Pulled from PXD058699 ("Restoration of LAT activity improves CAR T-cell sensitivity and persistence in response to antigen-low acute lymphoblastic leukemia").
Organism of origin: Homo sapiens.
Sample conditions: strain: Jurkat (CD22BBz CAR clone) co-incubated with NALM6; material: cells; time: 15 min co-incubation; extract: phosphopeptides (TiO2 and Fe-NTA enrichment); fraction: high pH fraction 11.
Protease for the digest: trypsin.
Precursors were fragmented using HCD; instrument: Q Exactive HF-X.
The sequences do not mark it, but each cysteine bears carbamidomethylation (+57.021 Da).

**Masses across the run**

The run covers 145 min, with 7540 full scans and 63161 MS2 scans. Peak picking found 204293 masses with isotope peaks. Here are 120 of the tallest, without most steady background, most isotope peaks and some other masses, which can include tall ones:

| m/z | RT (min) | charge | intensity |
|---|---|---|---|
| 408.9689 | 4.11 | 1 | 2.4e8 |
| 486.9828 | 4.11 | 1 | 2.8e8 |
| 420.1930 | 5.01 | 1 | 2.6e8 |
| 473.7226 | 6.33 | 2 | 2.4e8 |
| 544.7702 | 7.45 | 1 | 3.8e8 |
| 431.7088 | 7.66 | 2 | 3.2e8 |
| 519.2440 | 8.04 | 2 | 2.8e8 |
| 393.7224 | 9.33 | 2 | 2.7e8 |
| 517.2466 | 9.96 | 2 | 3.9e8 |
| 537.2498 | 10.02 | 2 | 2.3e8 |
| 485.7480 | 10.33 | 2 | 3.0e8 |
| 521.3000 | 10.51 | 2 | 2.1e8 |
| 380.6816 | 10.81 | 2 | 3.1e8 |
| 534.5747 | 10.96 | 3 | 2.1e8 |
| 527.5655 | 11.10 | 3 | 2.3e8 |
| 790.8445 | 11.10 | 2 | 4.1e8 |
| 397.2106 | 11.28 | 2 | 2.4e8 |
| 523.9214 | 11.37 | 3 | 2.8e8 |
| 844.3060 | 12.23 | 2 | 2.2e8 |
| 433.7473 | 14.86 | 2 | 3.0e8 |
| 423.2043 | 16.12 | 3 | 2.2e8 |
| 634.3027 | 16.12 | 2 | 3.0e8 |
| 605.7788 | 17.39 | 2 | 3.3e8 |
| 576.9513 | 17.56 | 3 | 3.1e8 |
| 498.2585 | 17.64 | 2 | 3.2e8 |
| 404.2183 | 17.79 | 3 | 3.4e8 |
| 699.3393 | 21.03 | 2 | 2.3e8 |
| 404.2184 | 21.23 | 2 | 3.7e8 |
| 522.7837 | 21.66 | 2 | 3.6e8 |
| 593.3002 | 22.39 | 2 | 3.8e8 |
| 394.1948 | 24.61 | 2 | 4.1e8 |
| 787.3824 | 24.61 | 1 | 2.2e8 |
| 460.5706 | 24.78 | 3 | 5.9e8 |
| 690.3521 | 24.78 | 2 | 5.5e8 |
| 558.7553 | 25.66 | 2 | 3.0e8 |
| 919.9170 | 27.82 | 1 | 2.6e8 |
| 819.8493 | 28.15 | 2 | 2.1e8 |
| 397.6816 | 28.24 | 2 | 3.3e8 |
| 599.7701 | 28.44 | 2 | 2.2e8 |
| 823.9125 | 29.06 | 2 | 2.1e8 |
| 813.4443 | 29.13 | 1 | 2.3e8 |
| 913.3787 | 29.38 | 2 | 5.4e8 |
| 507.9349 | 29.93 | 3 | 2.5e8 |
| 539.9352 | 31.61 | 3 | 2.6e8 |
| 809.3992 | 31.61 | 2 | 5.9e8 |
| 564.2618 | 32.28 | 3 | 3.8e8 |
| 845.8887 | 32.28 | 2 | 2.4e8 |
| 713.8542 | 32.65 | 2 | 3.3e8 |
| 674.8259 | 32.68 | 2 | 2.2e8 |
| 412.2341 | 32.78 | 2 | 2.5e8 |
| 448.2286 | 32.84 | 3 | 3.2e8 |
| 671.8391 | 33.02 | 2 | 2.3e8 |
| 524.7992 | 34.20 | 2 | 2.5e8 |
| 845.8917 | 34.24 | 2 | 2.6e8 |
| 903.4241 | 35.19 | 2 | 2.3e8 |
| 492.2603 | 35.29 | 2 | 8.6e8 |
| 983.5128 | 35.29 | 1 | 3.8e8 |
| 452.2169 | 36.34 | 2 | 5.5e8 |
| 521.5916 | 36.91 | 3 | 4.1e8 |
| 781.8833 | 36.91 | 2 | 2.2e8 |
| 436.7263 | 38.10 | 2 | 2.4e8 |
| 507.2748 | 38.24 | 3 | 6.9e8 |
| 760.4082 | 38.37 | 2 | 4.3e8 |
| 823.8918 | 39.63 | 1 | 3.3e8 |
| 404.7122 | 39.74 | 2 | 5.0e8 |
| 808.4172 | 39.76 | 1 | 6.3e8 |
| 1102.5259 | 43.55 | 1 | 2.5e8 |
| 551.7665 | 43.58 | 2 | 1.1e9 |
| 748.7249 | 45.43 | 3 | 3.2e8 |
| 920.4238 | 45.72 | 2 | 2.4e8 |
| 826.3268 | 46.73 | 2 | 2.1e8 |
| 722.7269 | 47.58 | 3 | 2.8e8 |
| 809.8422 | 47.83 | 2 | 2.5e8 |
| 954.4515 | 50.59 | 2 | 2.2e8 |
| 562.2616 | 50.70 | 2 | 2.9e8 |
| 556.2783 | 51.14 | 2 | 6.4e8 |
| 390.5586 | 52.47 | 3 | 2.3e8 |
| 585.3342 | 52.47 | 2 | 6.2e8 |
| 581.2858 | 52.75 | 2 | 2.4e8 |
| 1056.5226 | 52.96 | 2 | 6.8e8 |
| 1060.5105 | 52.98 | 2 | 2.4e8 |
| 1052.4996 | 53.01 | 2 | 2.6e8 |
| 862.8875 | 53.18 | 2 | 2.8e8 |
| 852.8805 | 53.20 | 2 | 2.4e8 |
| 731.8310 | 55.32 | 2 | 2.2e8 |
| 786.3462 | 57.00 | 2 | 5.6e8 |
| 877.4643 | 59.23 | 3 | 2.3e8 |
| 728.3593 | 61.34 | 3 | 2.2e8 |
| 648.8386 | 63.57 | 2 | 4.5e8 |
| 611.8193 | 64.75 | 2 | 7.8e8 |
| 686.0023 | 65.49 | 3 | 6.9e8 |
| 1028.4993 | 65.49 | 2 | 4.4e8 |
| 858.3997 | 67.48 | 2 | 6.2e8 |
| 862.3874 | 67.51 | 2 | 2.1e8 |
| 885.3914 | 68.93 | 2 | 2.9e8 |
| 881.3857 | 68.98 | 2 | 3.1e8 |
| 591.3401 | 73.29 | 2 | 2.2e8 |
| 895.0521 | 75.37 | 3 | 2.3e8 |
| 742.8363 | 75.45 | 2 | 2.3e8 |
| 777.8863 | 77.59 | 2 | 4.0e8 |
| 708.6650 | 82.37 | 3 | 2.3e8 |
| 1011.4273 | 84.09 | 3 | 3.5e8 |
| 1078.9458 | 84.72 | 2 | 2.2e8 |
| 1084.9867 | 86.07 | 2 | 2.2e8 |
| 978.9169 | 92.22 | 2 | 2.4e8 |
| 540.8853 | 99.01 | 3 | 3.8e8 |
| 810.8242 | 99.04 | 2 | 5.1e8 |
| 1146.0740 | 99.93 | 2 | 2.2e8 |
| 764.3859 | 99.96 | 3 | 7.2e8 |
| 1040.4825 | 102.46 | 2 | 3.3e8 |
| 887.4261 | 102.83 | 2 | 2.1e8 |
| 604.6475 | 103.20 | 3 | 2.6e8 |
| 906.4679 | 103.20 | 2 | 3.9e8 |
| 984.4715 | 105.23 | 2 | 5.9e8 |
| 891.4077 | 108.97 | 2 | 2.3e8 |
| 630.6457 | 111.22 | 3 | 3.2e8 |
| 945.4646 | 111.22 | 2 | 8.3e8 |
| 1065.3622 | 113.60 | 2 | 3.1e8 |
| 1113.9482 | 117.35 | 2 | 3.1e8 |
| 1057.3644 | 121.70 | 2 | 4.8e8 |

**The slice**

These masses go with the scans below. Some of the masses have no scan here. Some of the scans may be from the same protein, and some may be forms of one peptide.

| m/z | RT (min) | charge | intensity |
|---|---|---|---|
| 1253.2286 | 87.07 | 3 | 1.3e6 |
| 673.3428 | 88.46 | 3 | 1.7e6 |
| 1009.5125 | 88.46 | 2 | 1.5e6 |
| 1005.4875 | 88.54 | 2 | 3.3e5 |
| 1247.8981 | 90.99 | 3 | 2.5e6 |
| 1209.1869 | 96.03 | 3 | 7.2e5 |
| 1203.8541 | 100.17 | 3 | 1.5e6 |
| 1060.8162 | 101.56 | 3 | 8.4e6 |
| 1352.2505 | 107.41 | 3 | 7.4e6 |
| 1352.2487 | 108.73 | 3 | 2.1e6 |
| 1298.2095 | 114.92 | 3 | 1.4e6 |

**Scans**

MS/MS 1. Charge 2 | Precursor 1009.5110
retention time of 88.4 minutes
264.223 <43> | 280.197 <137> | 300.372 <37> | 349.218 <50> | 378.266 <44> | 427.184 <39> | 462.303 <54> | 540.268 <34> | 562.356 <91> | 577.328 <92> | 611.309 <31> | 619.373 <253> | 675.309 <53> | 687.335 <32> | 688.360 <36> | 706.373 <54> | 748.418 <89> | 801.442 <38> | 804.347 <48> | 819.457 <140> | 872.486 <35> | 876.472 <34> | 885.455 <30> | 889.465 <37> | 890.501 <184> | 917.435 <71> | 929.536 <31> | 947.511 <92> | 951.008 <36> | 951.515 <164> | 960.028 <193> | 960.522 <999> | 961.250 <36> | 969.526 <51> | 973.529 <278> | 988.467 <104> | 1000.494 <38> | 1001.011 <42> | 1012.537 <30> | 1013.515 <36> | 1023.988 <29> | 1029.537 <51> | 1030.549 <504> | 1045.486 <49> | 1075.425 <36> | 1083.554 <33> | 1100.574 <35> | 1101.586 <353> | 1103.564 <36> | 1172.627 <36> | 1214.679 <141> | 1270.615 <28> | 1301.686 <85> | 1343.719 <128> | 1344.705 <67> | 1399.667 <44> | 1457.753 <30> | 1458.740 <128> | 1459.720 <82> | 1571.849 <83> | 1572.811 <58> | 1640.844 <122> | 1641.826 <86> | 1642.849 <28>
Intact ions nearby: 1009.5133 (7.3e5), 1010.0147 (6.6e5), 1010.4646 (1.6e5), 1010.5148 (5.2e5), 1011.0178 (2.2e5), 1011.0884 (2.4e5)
Candidate peptides:
* K[+4.0251]FS[+79.9663]LDELAGPGAEGPSNLK[+4.0251] | 0.99
From: E3 ubiquitin-protein ligase RNF8 (RNF8, O76064)
Assignments:
264.22,y2
378.27,y3
562.36,y5
619.37,y6
748.42,y7
819.46,y8
876.47,y9
973.53,y10
1030.55,y11
1101.59,y12
1214.68,y13
1343.72,y14
1458.74,y15
1571.85,y16
280.20,b2
675.31,b5
804.35,b6
917.44,b7
988.47,b8
1045.49,b9
1270.62,b12
1399.67,b13
801.44,y8-H2O
1012.54,y11-H2O
1013.52,y11-NH3
1640.84,y17-H3PO4
349.22,b3-H3PO4
462.30,b4-H3PO4
577.33,b5-H3PO4
706.37,b6-H3PO4
890.50,b8-H3PO4
947.51,b9-H3PO4
1172.63,b12-H3PO4
1301.69,b13-H3PO4
885.46,b18-H3PO4²⁺
960.52,prec-H3PO4²⁺
1000.49,prec-H2O²⁺
1001.01,prec-NH3²⁺

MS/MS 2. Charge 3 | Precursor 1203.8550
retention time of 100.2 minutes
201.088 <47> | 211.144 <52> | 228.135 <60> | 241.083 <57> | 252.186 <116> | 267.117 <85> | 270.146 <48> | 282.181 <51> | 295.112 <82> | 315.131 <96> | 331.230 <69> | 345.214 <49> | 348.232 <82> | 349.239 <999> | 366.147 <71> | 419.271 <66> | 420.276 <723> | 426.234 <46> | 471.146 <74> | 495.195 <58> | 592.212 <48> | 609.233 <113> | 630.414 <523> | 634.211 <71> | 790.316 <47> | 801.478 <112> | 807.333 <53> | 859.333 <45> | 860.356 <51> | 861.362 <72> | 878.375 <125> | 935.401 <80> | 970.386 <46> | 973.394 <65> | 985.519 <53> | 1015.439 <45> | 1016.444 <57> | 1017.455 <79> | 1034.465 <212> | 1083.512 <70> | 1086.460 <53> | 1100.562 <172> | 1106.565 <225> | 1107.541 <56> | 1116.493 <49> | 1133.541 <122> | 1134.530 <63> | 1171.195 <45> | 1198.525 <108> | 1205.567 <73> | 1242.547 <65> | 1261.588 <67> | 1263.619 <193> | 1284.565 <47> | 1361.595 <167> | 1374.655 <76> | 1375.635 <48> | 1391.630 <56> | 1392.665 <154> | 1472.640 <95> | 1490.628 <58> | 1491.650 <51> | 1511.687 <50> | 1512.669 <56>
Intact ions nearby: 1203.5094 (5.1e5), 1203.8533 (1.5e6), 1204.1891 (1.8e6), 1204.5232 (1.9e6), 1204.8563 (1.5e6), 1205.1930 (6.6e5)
Candidate peptides:
* YMAENPTAGVVQEEEEDNLEYDS[+79.9663]DGNPIAPTK[+4.0251] | 0.99
From: ATP-dependent RNA helicase DDX42 (DDX42, Q86XP3)
Assignments:
252.19,y2
349.24,y3
420.28,y4
630.41,y6
801.48,y8
1083.51,y10
1198.53,y11
1361.60,y12
1490.63,y13
295.11,b2
366.15,b3
495.20,b4
609.23,b5
807.33,b7
878.38,b8
935.40,b9
1034.47,b10
1133.54,b11
1261.59,b12
331.23,y3-H2O
985.52,y10-H3PO4
1100.56,y11-H3PO4
1263.62,y12-H3PO4
1392.67,y13-H3PO4
1472.64,y13-H2O
592.21,b5-NH3
790.32,b7-NH3
860.36,b8-H2O
1016.44,b10-H2O
1116.49,b11-NH3
267.12,a2
1171.20,prec-H3PO4³⁺
201.09,int. AE
211.14,int. PI
228.14,int. VQ
270.15,int. PTA
282.18,int. PIA
315.13,int. AEN
426.23,int. PTAGV

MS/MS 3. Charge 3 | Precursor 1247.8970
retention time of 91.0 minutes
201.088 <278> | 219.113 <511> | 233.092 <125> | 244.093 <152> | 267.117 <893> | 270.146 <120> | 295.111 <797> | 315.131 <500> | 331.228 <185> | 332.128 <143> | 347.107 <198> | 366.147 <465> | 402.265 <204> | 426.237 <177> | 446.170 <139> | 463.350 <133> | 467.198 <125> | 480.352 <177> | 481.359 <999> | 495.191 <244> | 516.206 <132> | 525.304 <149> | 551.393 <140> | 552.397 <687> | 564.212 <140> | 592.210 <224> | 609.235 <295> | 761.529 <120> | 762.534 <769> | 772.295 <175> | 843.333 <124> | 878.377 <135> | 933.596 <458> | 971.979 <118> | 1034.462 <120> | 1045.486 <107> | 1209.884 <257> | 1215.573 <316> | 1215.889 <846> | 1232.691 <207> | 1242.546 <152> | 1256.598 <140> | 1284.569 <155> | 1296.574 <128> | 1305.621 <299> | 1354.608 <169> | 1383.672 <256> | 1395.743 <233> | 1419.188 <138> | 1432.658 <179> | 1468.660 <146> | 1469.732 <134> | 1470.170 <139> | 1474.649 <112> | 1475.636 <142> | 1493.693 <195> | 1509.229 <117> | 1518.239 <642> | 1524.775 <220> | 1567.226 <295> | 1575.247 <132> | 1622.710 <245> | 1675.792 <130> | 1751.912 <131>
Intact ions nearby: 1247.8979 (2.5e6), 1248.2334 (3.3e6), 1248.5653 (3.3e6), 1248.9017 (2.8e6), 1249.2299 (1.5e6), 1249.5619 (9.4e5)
Compared with scan 2, this peptide measures about 132.13 Da heavier. Shared peaks include scan 2's b2, b3, b4, b5, b8 and b10. Moved by the same mass: scan 2's y3 to 481.36 (y4 here), y4 to 552.40 (y5 here), y6 to 762.53 (y7 here), y8 to 933.60 (y9 here).
Candidate peptides:
* YMAENPTAGVVQEEEEDNLEYDS[+79.9663]DGNPIAPTK[+4.0251]K[+4.0251] | 0.99
From: ATP-dependent RNA helicase DDX42 (DDX42, Q86XP3)
Assignments:
481.36,y4
552.40,y5
762.53,y7
933.60,y9
1354.61,y23²⁺
1432.66,y25²⁺
1567.23,y28²⁺
295.11,b2
366.15,b3
495.19,b4
609.24,b5
878.38,b8
1034.46,b10
463.35,y4-H2O
1395.74,y13-H3PO4
1524.78,y14-H3PO4
1751.91,y16-H3PO4
1305.62,y23-H3PO4²⁺
1383.67,y25-H3PO4²⁺
1419.19,y26-H3PO4²⁺
1518.24,y28-H3PO4²⁺
1575.25,y29-H3PO4²⁺
592.21,b5-NH3
267.12,a2
467.20,a4
201.09,int. AE
244.09,int. EN
270.15,int. PTA
315.13,int. AEN
331.23,int. PTK[+4.0251]
332.13,int. MAE
402.27,int. APTK[+4.0251]
426.24,int. PTAGV
446.17,int. MAEN
525.30,int. PTAGVV

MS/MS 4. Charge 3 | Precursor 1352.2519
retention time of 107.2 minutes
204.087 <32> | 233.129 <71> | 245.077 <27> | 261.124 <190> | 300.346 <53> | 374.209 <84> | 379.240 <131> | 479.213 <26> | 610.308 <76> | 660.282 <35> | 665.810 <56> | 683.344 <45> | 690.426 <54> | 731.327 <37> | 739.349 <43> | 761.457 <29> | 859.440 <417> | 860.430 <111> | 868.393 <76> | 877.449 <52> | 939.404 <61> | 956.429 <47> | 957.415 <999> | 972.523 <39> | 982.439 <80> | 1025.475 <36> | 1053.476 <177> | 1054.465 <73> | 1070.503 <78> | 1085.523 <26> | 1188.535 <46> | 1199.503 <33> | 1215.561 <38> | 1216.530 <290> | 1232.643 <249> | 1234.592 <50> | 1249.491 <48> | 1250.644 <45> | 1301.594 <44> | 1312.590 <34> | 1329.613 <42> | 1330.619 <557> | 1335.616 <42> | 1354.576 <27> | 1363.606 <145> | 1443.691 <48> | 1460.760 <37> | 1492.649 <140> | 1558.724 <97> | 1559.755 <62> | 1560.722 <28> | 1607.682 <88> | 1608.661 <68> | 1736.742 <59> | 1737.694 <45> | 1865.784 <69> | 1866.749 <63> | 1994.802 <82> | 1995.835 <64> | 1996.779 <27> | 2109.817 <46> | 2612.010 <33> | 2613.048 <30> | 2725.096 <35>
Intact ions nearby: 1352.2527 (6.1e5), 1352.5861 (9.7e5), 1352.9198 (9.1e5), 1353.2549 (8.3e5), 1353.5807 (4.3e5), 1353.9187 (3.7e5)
Candidate peptides:
* R[+6.0201]ANFDEENAYFEDEEEDSSNVDLPYIPAENS[+79.9663]PTR[+6.0201] | 0.99
From: ATP-dependent RNA helicase DDX42 (DDX42, Q86XP3)
Assignments:
379.24,y3
660.28,y5
957.42,y8
479.21,y8²⁺
1070.50,y9
1330.62,y11
665.81,y11²⁺
1443.69,y12
1558.72,y13
610.31,b5
739.35,b6
868.39,b7
982.44,b8
1053.48,b9
1216.53,b10
1363.61,b11
1492.65,b12
1607.68,b13
1736.74,b14
1865.78,b15
1994.80,b16
2109.82,b17
2612.01,b22
2725.10,b23
859.44,y8-H3PO4
939.40,y8-H2O
972.52,y9-H3PO4
1215.56,y10-H2O
1232.64,y11-H3PO4
1312.59,y11-H2O
1460.76,y13-H3PO4
1199.50,b10-NH3
1025.48,a9
1188.54,a10
1335.62,a11
233.13,int. PY-CO
245.08,int. DE
261.12,int. PY
374.21,int. LPY

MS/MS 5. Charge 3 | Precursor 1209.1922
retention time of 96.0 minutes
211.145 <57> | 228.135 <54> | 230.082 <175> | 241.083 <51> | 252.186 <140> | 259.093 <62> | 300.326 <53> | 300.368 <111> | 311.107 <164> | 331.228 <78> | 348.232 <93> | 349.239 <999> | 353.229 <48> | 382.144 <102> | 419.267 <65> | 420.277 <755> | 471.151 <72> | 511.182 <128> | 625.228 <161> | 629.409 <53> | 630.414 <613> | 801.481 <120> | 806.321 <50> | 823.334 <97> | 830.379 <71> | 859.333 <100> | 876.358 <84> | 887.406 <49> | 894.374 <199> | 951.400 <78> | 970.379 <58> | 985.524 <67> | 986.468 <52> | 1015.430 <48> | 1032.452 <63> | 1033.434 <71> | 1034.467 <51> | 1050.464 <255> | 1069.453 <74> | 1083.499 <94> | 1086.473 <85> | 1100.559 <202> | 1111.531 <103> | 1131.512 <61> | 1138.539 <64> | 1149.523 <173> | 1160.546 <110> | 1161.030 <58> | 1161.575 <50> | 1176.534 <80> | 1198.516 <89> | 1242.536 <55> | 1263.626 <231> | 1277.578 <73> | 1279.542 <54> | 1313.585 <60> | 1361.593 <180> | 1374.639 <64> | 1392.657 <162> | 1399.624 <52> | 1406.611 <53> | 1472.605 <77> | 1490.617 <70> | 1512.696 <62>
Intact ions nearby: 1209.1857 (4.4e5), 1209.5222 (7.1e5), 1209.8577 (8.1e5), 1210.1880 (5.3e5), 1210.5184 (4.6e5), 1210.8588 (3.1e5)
Relative to scan 2, the neutral mass is about 16.01 Da heavier. The peaks in common include that scan's y3, y4, y6, y8, y10, y11, y12 and y13. Shifted by that mass: that scan's b7 to 823.33, b8 to 894.37, b9 to 951.40, b10 to 1050.46, b12 to 1277.58.
Candidate peptides:
* YM[+15.9949]AENPTAGVVQEEEEDNLEYDS[+79.9663]DGNPIAPTK[+4.0251] | 0.99
From: ATP-dependent RNA helicase DDX42 (DDX42, Q86XP3)
Assignments:
252.19,y2
349.24,y3
420.28,y4
630.41,y6
801.48,y8
1083.50,y10
1198.52,y11
1361.59,y12
1490.62,y13
311.11,b2
382.14,b3
511.18,b4
625.23,b5
823.33,b7
894.37,b8
951.40,b9
1050.46,b10
1149.52,b11
1277.58,b12
1406.61,b13
331.23,y3-H2O
985.52,y10-H3PO4
1100.56,y11-H3PO4
1263.63,y12-H3PO4
1392.66,y13-H3PO4
1472.61,y13-H2O
1279.54,y22-H2O²⁺
876.36,b8-H2O
1032.45,b10-H2O
1033.43,b10-NH3
1131.51,b11-H2O
1176.53,prec-H3PO4³⁺
211.15,int. PI
228.14,int. VQ
241.08,int. EE-H2O
259.09,int. EE

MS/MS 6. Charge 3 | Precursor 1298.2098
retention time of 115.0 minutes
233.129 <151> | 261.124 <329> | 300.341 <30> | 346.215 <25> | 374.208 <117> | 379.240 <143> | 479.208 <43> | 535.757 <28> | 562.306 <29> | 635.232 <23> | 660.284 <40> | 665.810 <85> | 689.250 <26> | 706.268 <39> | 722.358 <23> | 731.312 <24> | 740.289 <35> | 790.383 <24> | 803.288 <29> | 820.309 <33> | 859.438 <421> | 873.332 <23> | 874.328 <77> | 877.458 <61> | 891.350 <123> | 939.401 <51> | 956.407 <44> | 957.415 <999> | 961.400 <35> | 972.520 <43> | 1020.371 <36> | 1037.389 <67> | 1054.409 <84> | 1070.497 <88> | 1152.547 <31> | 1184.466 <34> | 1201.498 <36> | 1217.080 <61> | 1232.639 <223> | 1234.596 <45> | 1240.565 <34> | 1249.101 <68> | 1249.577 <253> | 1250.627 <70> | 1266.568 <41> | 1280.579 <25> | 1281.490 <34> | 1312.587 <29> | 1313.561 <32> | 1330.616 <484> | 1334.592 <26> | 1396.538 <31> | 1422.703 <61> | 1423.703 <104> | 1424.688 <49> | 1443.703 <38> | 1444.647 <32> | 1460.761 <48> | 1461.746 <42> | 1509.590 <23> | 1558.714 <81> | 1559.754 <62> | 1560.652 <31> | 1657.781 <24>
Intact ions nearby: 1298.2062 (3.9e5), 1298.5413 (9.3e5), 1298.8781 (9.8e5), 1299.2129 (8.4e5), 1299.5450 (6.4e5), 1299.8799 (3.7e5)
Relative to scan 4, this peptide measures about 162.13 Da lighter. Recurring here: that scan's y5, y8, y8²⁺, y9, y11, y11²⁺, y12 and y13. Shifted by that mass: scan 4's b7 to 706.27 (b6 here), b8 to 820.31 (b7 here), b9 to 891.35 (b8 here), b10 to 1054.41 (b9 here), b11 to 1201.50 (b10 here).
Candidate peptides:
* ANFDEENAYFEDEEEDSSNVDLPYIPAENS[+79.9663]PTR[+6.0201] | 0.90
From: ATP-dependent RNA helicase DDX42 (DDX42, Q86XP3)
Assignments:
379.24,y3
660.28,y5
957.42,y8
479.21,y8²⁺
1070.50,y9
535.76,y9²⁺
1330.62,y11
665.81,y11²⁺
1443.70,y12
722.36,y12²⁺
1558.71,y13
1657.78,y14
706.27,b6
820.31,b7
891.35,b8
1054.41,b9
1201.50,b10
562.31,y5-H3PO4
859.44,y8-H3PO4
939.40,y8-H2O
972.52,y9-H3PO4
1232.64,y11-H3PO4
1312.59,y11-H2O
1460.76,y13-H3PO4
689.25,b6-NH3
803.29,b7-NH3
873.33,b8-H2O
874.33,b8-NH3
1037.39,b9-NH3
1184.47,b10-NH3
233.13,int. PY-CO
261.12,int. PY
374.21,int. LPY

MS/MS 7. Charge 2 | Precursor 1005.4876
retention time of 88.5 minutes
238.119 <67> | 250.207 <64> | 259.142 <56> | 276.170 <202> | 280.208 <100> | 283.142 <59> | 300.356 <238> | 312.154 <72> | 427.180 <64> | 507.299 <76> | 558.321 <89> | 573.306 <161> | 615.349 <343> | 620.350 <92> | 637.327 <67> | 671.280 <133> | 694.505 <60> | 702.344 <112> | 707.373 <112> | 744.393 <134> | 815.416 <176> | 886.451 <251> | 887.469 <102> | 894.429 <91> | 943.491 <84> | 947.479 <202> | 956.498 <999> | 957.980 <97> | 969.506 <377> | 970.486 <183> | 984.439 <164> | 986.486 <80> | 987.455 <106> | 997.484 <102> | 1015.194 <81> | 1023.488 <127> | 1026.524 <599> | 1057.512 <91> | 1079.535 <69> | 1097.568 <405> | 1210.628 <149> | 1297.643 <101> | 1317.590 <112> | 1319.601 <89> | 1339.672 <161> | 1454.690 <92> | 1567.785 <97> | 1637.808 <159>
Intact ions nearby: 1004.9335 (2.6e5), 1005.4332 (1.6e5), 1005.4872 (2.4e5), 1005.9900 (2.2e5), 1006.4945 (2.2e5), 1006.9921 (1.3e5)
Candidate peptides:
* KFS[+79.9663]LDELAGPGAEGPSNLK | 0.99
From: E3 ubiquitin-protein ligase RNF8 (RNF8, O76064)
Assignments:
558.32,y5
615.35,y6
744.39,y7
815.42,y8
969.51,y10
1026.52,y11
1097.57,y12
1210.63,y13
1339.67,y14
1454.69,y15
1567.79,y16
276.17,b2
671.28,b5
984.44,b8
1079.54,y12-H2O
259.14,b2-NH3
573.31,b5-H3PO4
702.34,b6-H3PO4
886.45,b8-H3PO4
943.49,b9-H3PO4
1297.64,b13-H3PO4
956.50,prec-H3PO4²⁺

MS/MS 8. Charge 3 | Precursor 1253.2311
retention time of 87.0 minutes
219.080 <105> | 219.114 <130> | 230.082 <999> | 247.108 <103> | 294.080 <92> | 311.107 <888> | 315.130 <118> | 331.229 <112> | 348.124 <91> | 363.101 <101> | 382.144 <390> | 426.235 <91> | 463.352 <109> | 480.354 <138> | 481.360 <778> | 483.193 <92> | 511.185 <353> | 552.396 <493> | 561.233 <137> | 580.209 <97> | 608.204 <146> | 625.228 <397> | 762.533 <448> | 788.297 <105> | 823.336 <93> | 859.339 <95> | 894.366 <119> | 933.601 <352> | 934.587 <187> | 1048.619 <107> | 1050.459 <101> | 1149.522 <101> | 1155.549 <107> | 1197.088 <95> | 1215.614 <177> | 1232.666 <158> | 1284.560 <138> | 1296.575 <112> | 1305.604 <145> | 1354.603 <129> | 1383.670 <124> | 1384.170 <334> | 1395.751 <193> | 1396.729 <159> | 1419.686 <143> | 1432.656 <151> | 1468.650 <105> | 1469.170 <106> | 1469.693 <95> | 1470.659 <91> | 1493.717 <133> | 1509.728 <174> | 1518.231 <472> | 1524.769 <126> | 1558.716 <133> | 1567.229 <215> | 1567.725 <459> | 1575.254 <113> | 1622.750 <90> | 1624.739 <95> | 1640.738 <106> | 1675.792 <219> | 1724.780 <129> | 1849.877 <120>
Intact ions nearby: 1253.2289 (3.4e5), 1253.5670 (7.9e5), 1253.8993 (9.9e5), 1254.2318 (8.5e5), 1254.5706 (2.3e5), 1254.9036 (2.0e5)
Relative to scan 3, the neutral mass is about 16.00 Da heavier. Shared peaks include scan 3's y4, y5, y7, y9, y23²⁺, y25²⁺ and y28²⁺. Moved by the same mass: scan 3's b2 to 311.11, b3 to 382.14, b4 to 511.19, b5 to 625.23, b8 to 894.37.
Candidate peptides:
* YM[+15.9949]AENPTAGVVQEEEEDNLEYDS[+79.9663]DGNPIAPTK[+4.0251]K[+4.0251] | 0.99
From: ATP-dependent RNA helicase DDX42 (DDX42, Q86XP3)
Assignments:
481.36,y4
552.40,y5
762.53,y7
933.60,y9
1048.62,y10
1215.61,y11
1493.72,y13
1622.75,y14
1849.88,y16
1354.60,y23²⁺
1432.66,y25²⁺
1567.23,y28²⁺
311.11,b2
382.14,b3
511.19,b4
625.23,b5
823.34,b7
894.37,b8
1050.46,b10
1149.52,b11
463.35,y4-H2O
1232.67,y12-H3PO4
1395.75,y13-H3PO4
1524.77,y14-H3PO4
1296.58,y22-NH3²⁺
1305.60,y23-H3PO4²⁺
1383.67,y25-H3PO4²⁺
1469.69,y27-H3PO4²⁺
1518.23,y28-H3PO4²⁺
1558.72,y28-NH3²⁺
1575.25,y29-H3PO4²⁺
247.11,b2-CH4SO
561.23,b5-CH4SO
608.20,b5-NH3
483.19,a4
219.08,int. M[+15.9949]A
315.13,int. AEN
331.23,int. PTK[+4.0251]
348.12,int. M[+15.9949]AE
426.24,int. PTAGV
1384.17,y25-H3PO4²⁺+i
1567.73,y28²⁺+i

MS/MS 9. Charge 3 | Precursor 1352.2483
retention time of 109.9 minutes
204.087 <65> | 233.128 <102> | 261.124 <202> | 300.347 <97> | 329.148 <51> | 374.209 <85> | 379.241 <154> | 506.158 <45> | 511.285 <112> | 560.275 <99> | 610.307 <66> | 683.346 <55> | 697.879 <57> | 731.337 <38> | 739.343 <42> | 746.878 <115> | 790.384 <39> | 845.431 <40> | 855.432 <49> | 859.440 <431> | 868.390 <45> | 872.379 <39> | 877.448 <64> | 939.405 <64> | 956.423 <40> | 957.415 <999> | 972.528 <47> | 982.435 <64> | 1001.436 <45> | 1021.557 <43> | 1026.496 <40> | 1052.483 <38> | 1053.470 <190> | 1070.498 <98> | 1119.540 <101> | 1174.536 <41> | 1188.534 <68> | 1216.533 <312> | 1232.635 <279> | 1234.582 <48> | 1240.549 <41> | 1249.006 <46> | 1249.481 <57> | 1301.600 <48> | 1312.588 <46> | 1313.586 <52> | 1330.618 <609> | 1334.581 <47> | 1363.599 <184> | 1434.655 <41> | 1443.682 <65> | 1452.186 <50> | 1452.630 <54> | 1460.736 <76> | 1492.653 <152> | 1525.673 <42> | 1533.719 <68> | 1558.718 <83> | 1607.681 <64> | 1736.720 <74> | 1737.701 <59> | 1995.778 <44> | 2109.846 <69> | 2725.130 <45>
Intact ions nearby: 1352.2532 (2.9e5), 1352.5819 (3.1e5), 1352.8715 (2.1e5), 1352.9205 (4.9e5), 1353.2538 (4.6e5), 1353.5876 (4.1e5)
The same precursor as scan 4, but 3 min later. Recurring here: that scan's b17, b23, y3, y8, y9, y11, y12 and y13.
Candidate peptides:
* R[+6.0201]ANFDEENAYFEDEEEDSSNVDLPYIPAENS[+79.9663]PTR[+6.0201] | 0.99
From: ATP-dependent RNA helicase DDX42 (DDX42, Q86XP3)
Assignments:
379.24,y3
957.42,y8
1070.50,y9
1330.62,y11
1443.68,y12
1558.72,y13
610.31,b5
739.34,b6
868.39,b7
982.44,b8
1053.47,b9
1216.53,b10
1363.60,b11
1492.65,b12
1607.68,b13
1736.72,b14
2109.85,b17
1249.01,b21²⁺
2725.13,b23
859.44,y8-H3PO4
939.41,y8-H2O
972.53,y9-H3PO4
1052.48,y9-H2O
1232.64,y11-H3PO4
1312.59,y11-H2O
1313.59,y11-NH3
1460.74,y13-H3PO4
1452.63,y25-H3PO4²⁺
1188.53,a10
233.13,int. PY-CO
261.12,int. PY
329.15,int. NVD
374.21,int. LPY

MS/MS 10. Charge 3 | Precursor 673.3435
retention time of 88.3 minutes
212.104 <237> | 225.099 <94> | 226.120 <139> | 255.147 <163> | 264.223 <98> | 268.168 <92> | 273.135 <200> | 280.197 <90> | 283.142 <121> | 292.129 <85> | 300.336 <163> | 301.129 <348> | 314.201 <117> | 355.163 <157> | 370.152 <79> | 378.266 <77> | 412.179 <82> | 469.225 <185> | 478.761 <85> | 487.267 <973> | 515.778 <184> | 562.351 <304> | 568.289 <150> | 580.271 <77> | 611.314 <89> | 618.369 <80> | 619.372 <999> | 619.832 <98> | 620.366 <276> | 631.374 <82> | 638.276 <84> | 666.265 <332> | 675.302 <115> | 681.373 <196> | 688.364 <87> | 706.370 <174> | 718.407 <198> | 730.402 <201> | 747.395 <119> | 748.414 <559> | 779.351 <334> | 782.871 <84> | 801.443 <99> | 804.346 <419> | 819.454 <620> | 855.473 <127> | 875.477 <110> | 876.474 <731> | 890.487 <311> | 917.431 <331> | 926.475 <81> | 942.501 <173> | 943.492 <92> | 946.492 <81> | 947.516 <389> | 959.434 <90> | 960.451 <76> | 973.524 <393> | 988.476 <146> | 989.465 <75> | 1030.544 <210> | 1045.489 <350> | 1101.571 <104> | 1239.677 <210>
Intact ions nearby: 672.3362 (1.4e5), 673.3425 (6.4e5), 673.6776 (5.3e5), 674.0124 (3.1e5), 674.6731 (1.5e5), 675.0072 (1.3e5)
The same neutral mass as scan 1, in a different charge state and at about the same time. Recurring here: that scan's y5, y6, y7, y8, y9, y10, y11 and y12.
Candidate peptides:
* K[+4.0251]FS[+79.9663]LDELAGPGAEGPSNLK[+4.0251] | 0.99
From: E3 ubiquitin-protein ligase RNF8 (RNF8, O76064)
Assignments:
264.22,y2
378.27,y3
562.35,y5
619.37,y6
748.41,y7
819.45,y8
876.47,y9
973.52,y10
487.27,y10²⁺
1030.54,y11
515.78,y11²⁺
1101.57,y12
280.20,b2
675.30,b5
804.35,b6
917.43,b7
988.48,b8
1045.49,b9
730.40,y7-H2O
801.44,y8-H2O
478.76,y10-NH3²⁺
706.37,b6-H3PO4
890.49,b8-H3PO4
947.52,b9-H3PO4
212.10,int. GPG
226.12,int. AGP
283.14,int. AGPG
355.16,int. PGAE

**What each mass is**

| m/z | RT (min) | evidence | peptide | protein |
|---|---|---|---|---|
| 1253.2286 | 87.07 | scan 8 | YM[+15.9949]AENPTAGVVQEEEEDNLEYDS[+79.9663]DGNPIAPTK[+4.0251]K[+4.0251] | DDX42 |
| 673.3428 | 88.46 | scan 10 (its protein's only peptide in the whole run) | K[+4.0251]FS[+79.9663]LDELAGPGAEGPSNLK[+4.0251] | RNF8 (rests on one peptide) |
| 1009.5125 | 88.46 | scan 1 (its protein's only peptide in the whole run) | K[+4.0251]FS[+79.9663]LDELAGPGAEGPSNLK[+4.0251] | RNF8 (rests on one peptide) |
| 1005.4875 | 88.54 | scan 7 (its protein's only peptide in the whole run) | KFS[+79.9663]LDELAGPGAEGPSNLK | RNF8 (rests on one peptide) |
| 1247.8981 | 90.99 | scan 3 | YMAENPTAGVVQEEEEDNLEYDS[+79.9663]DGNPIAPTK[+4.0251]K[+4.0251] | DDX42 |
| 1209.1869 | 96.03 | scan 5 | YM[+15.9949]AENPTAGVVQEEEEDNLEYDS[+79.9663]DGNPIAPTK[+4.0251] | DDX42 |
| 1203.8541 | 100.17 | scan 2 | YMAENPTAGVVQEEEEDNLEYDS[+79.9663]DGNPIAPTK[+4.0251] | DDX42 |
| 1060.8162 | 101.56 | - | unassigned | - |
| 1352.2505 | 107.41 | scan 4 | R[+6.0201]ANFDEENAYFEDEEEDSSNVDLPYIPAENS[+79.9663]PTR[+6.0201] | DDX42 |
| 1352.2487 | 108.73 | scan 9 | R[+6.0201]ANFDEENAYFEDEEEDSSNVDLPYIPAENS[+79.9663]PTR[+6.0201] | DDX42 |
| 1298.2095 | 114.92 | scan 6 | ANFDEENAYFEDEEEDSSNVDLPYIPAENS[+79.9663]PTR[+6.0201] | DDX42 |

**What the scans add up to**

- Scans 2, 3, 4, 5, 6, 8 and 9: 4 peptides of ATP-dependent RNA helicase DDX42 (DDX42, Q86XP3). These scans cover residues 66-99 and 163-195 of its 938 residues.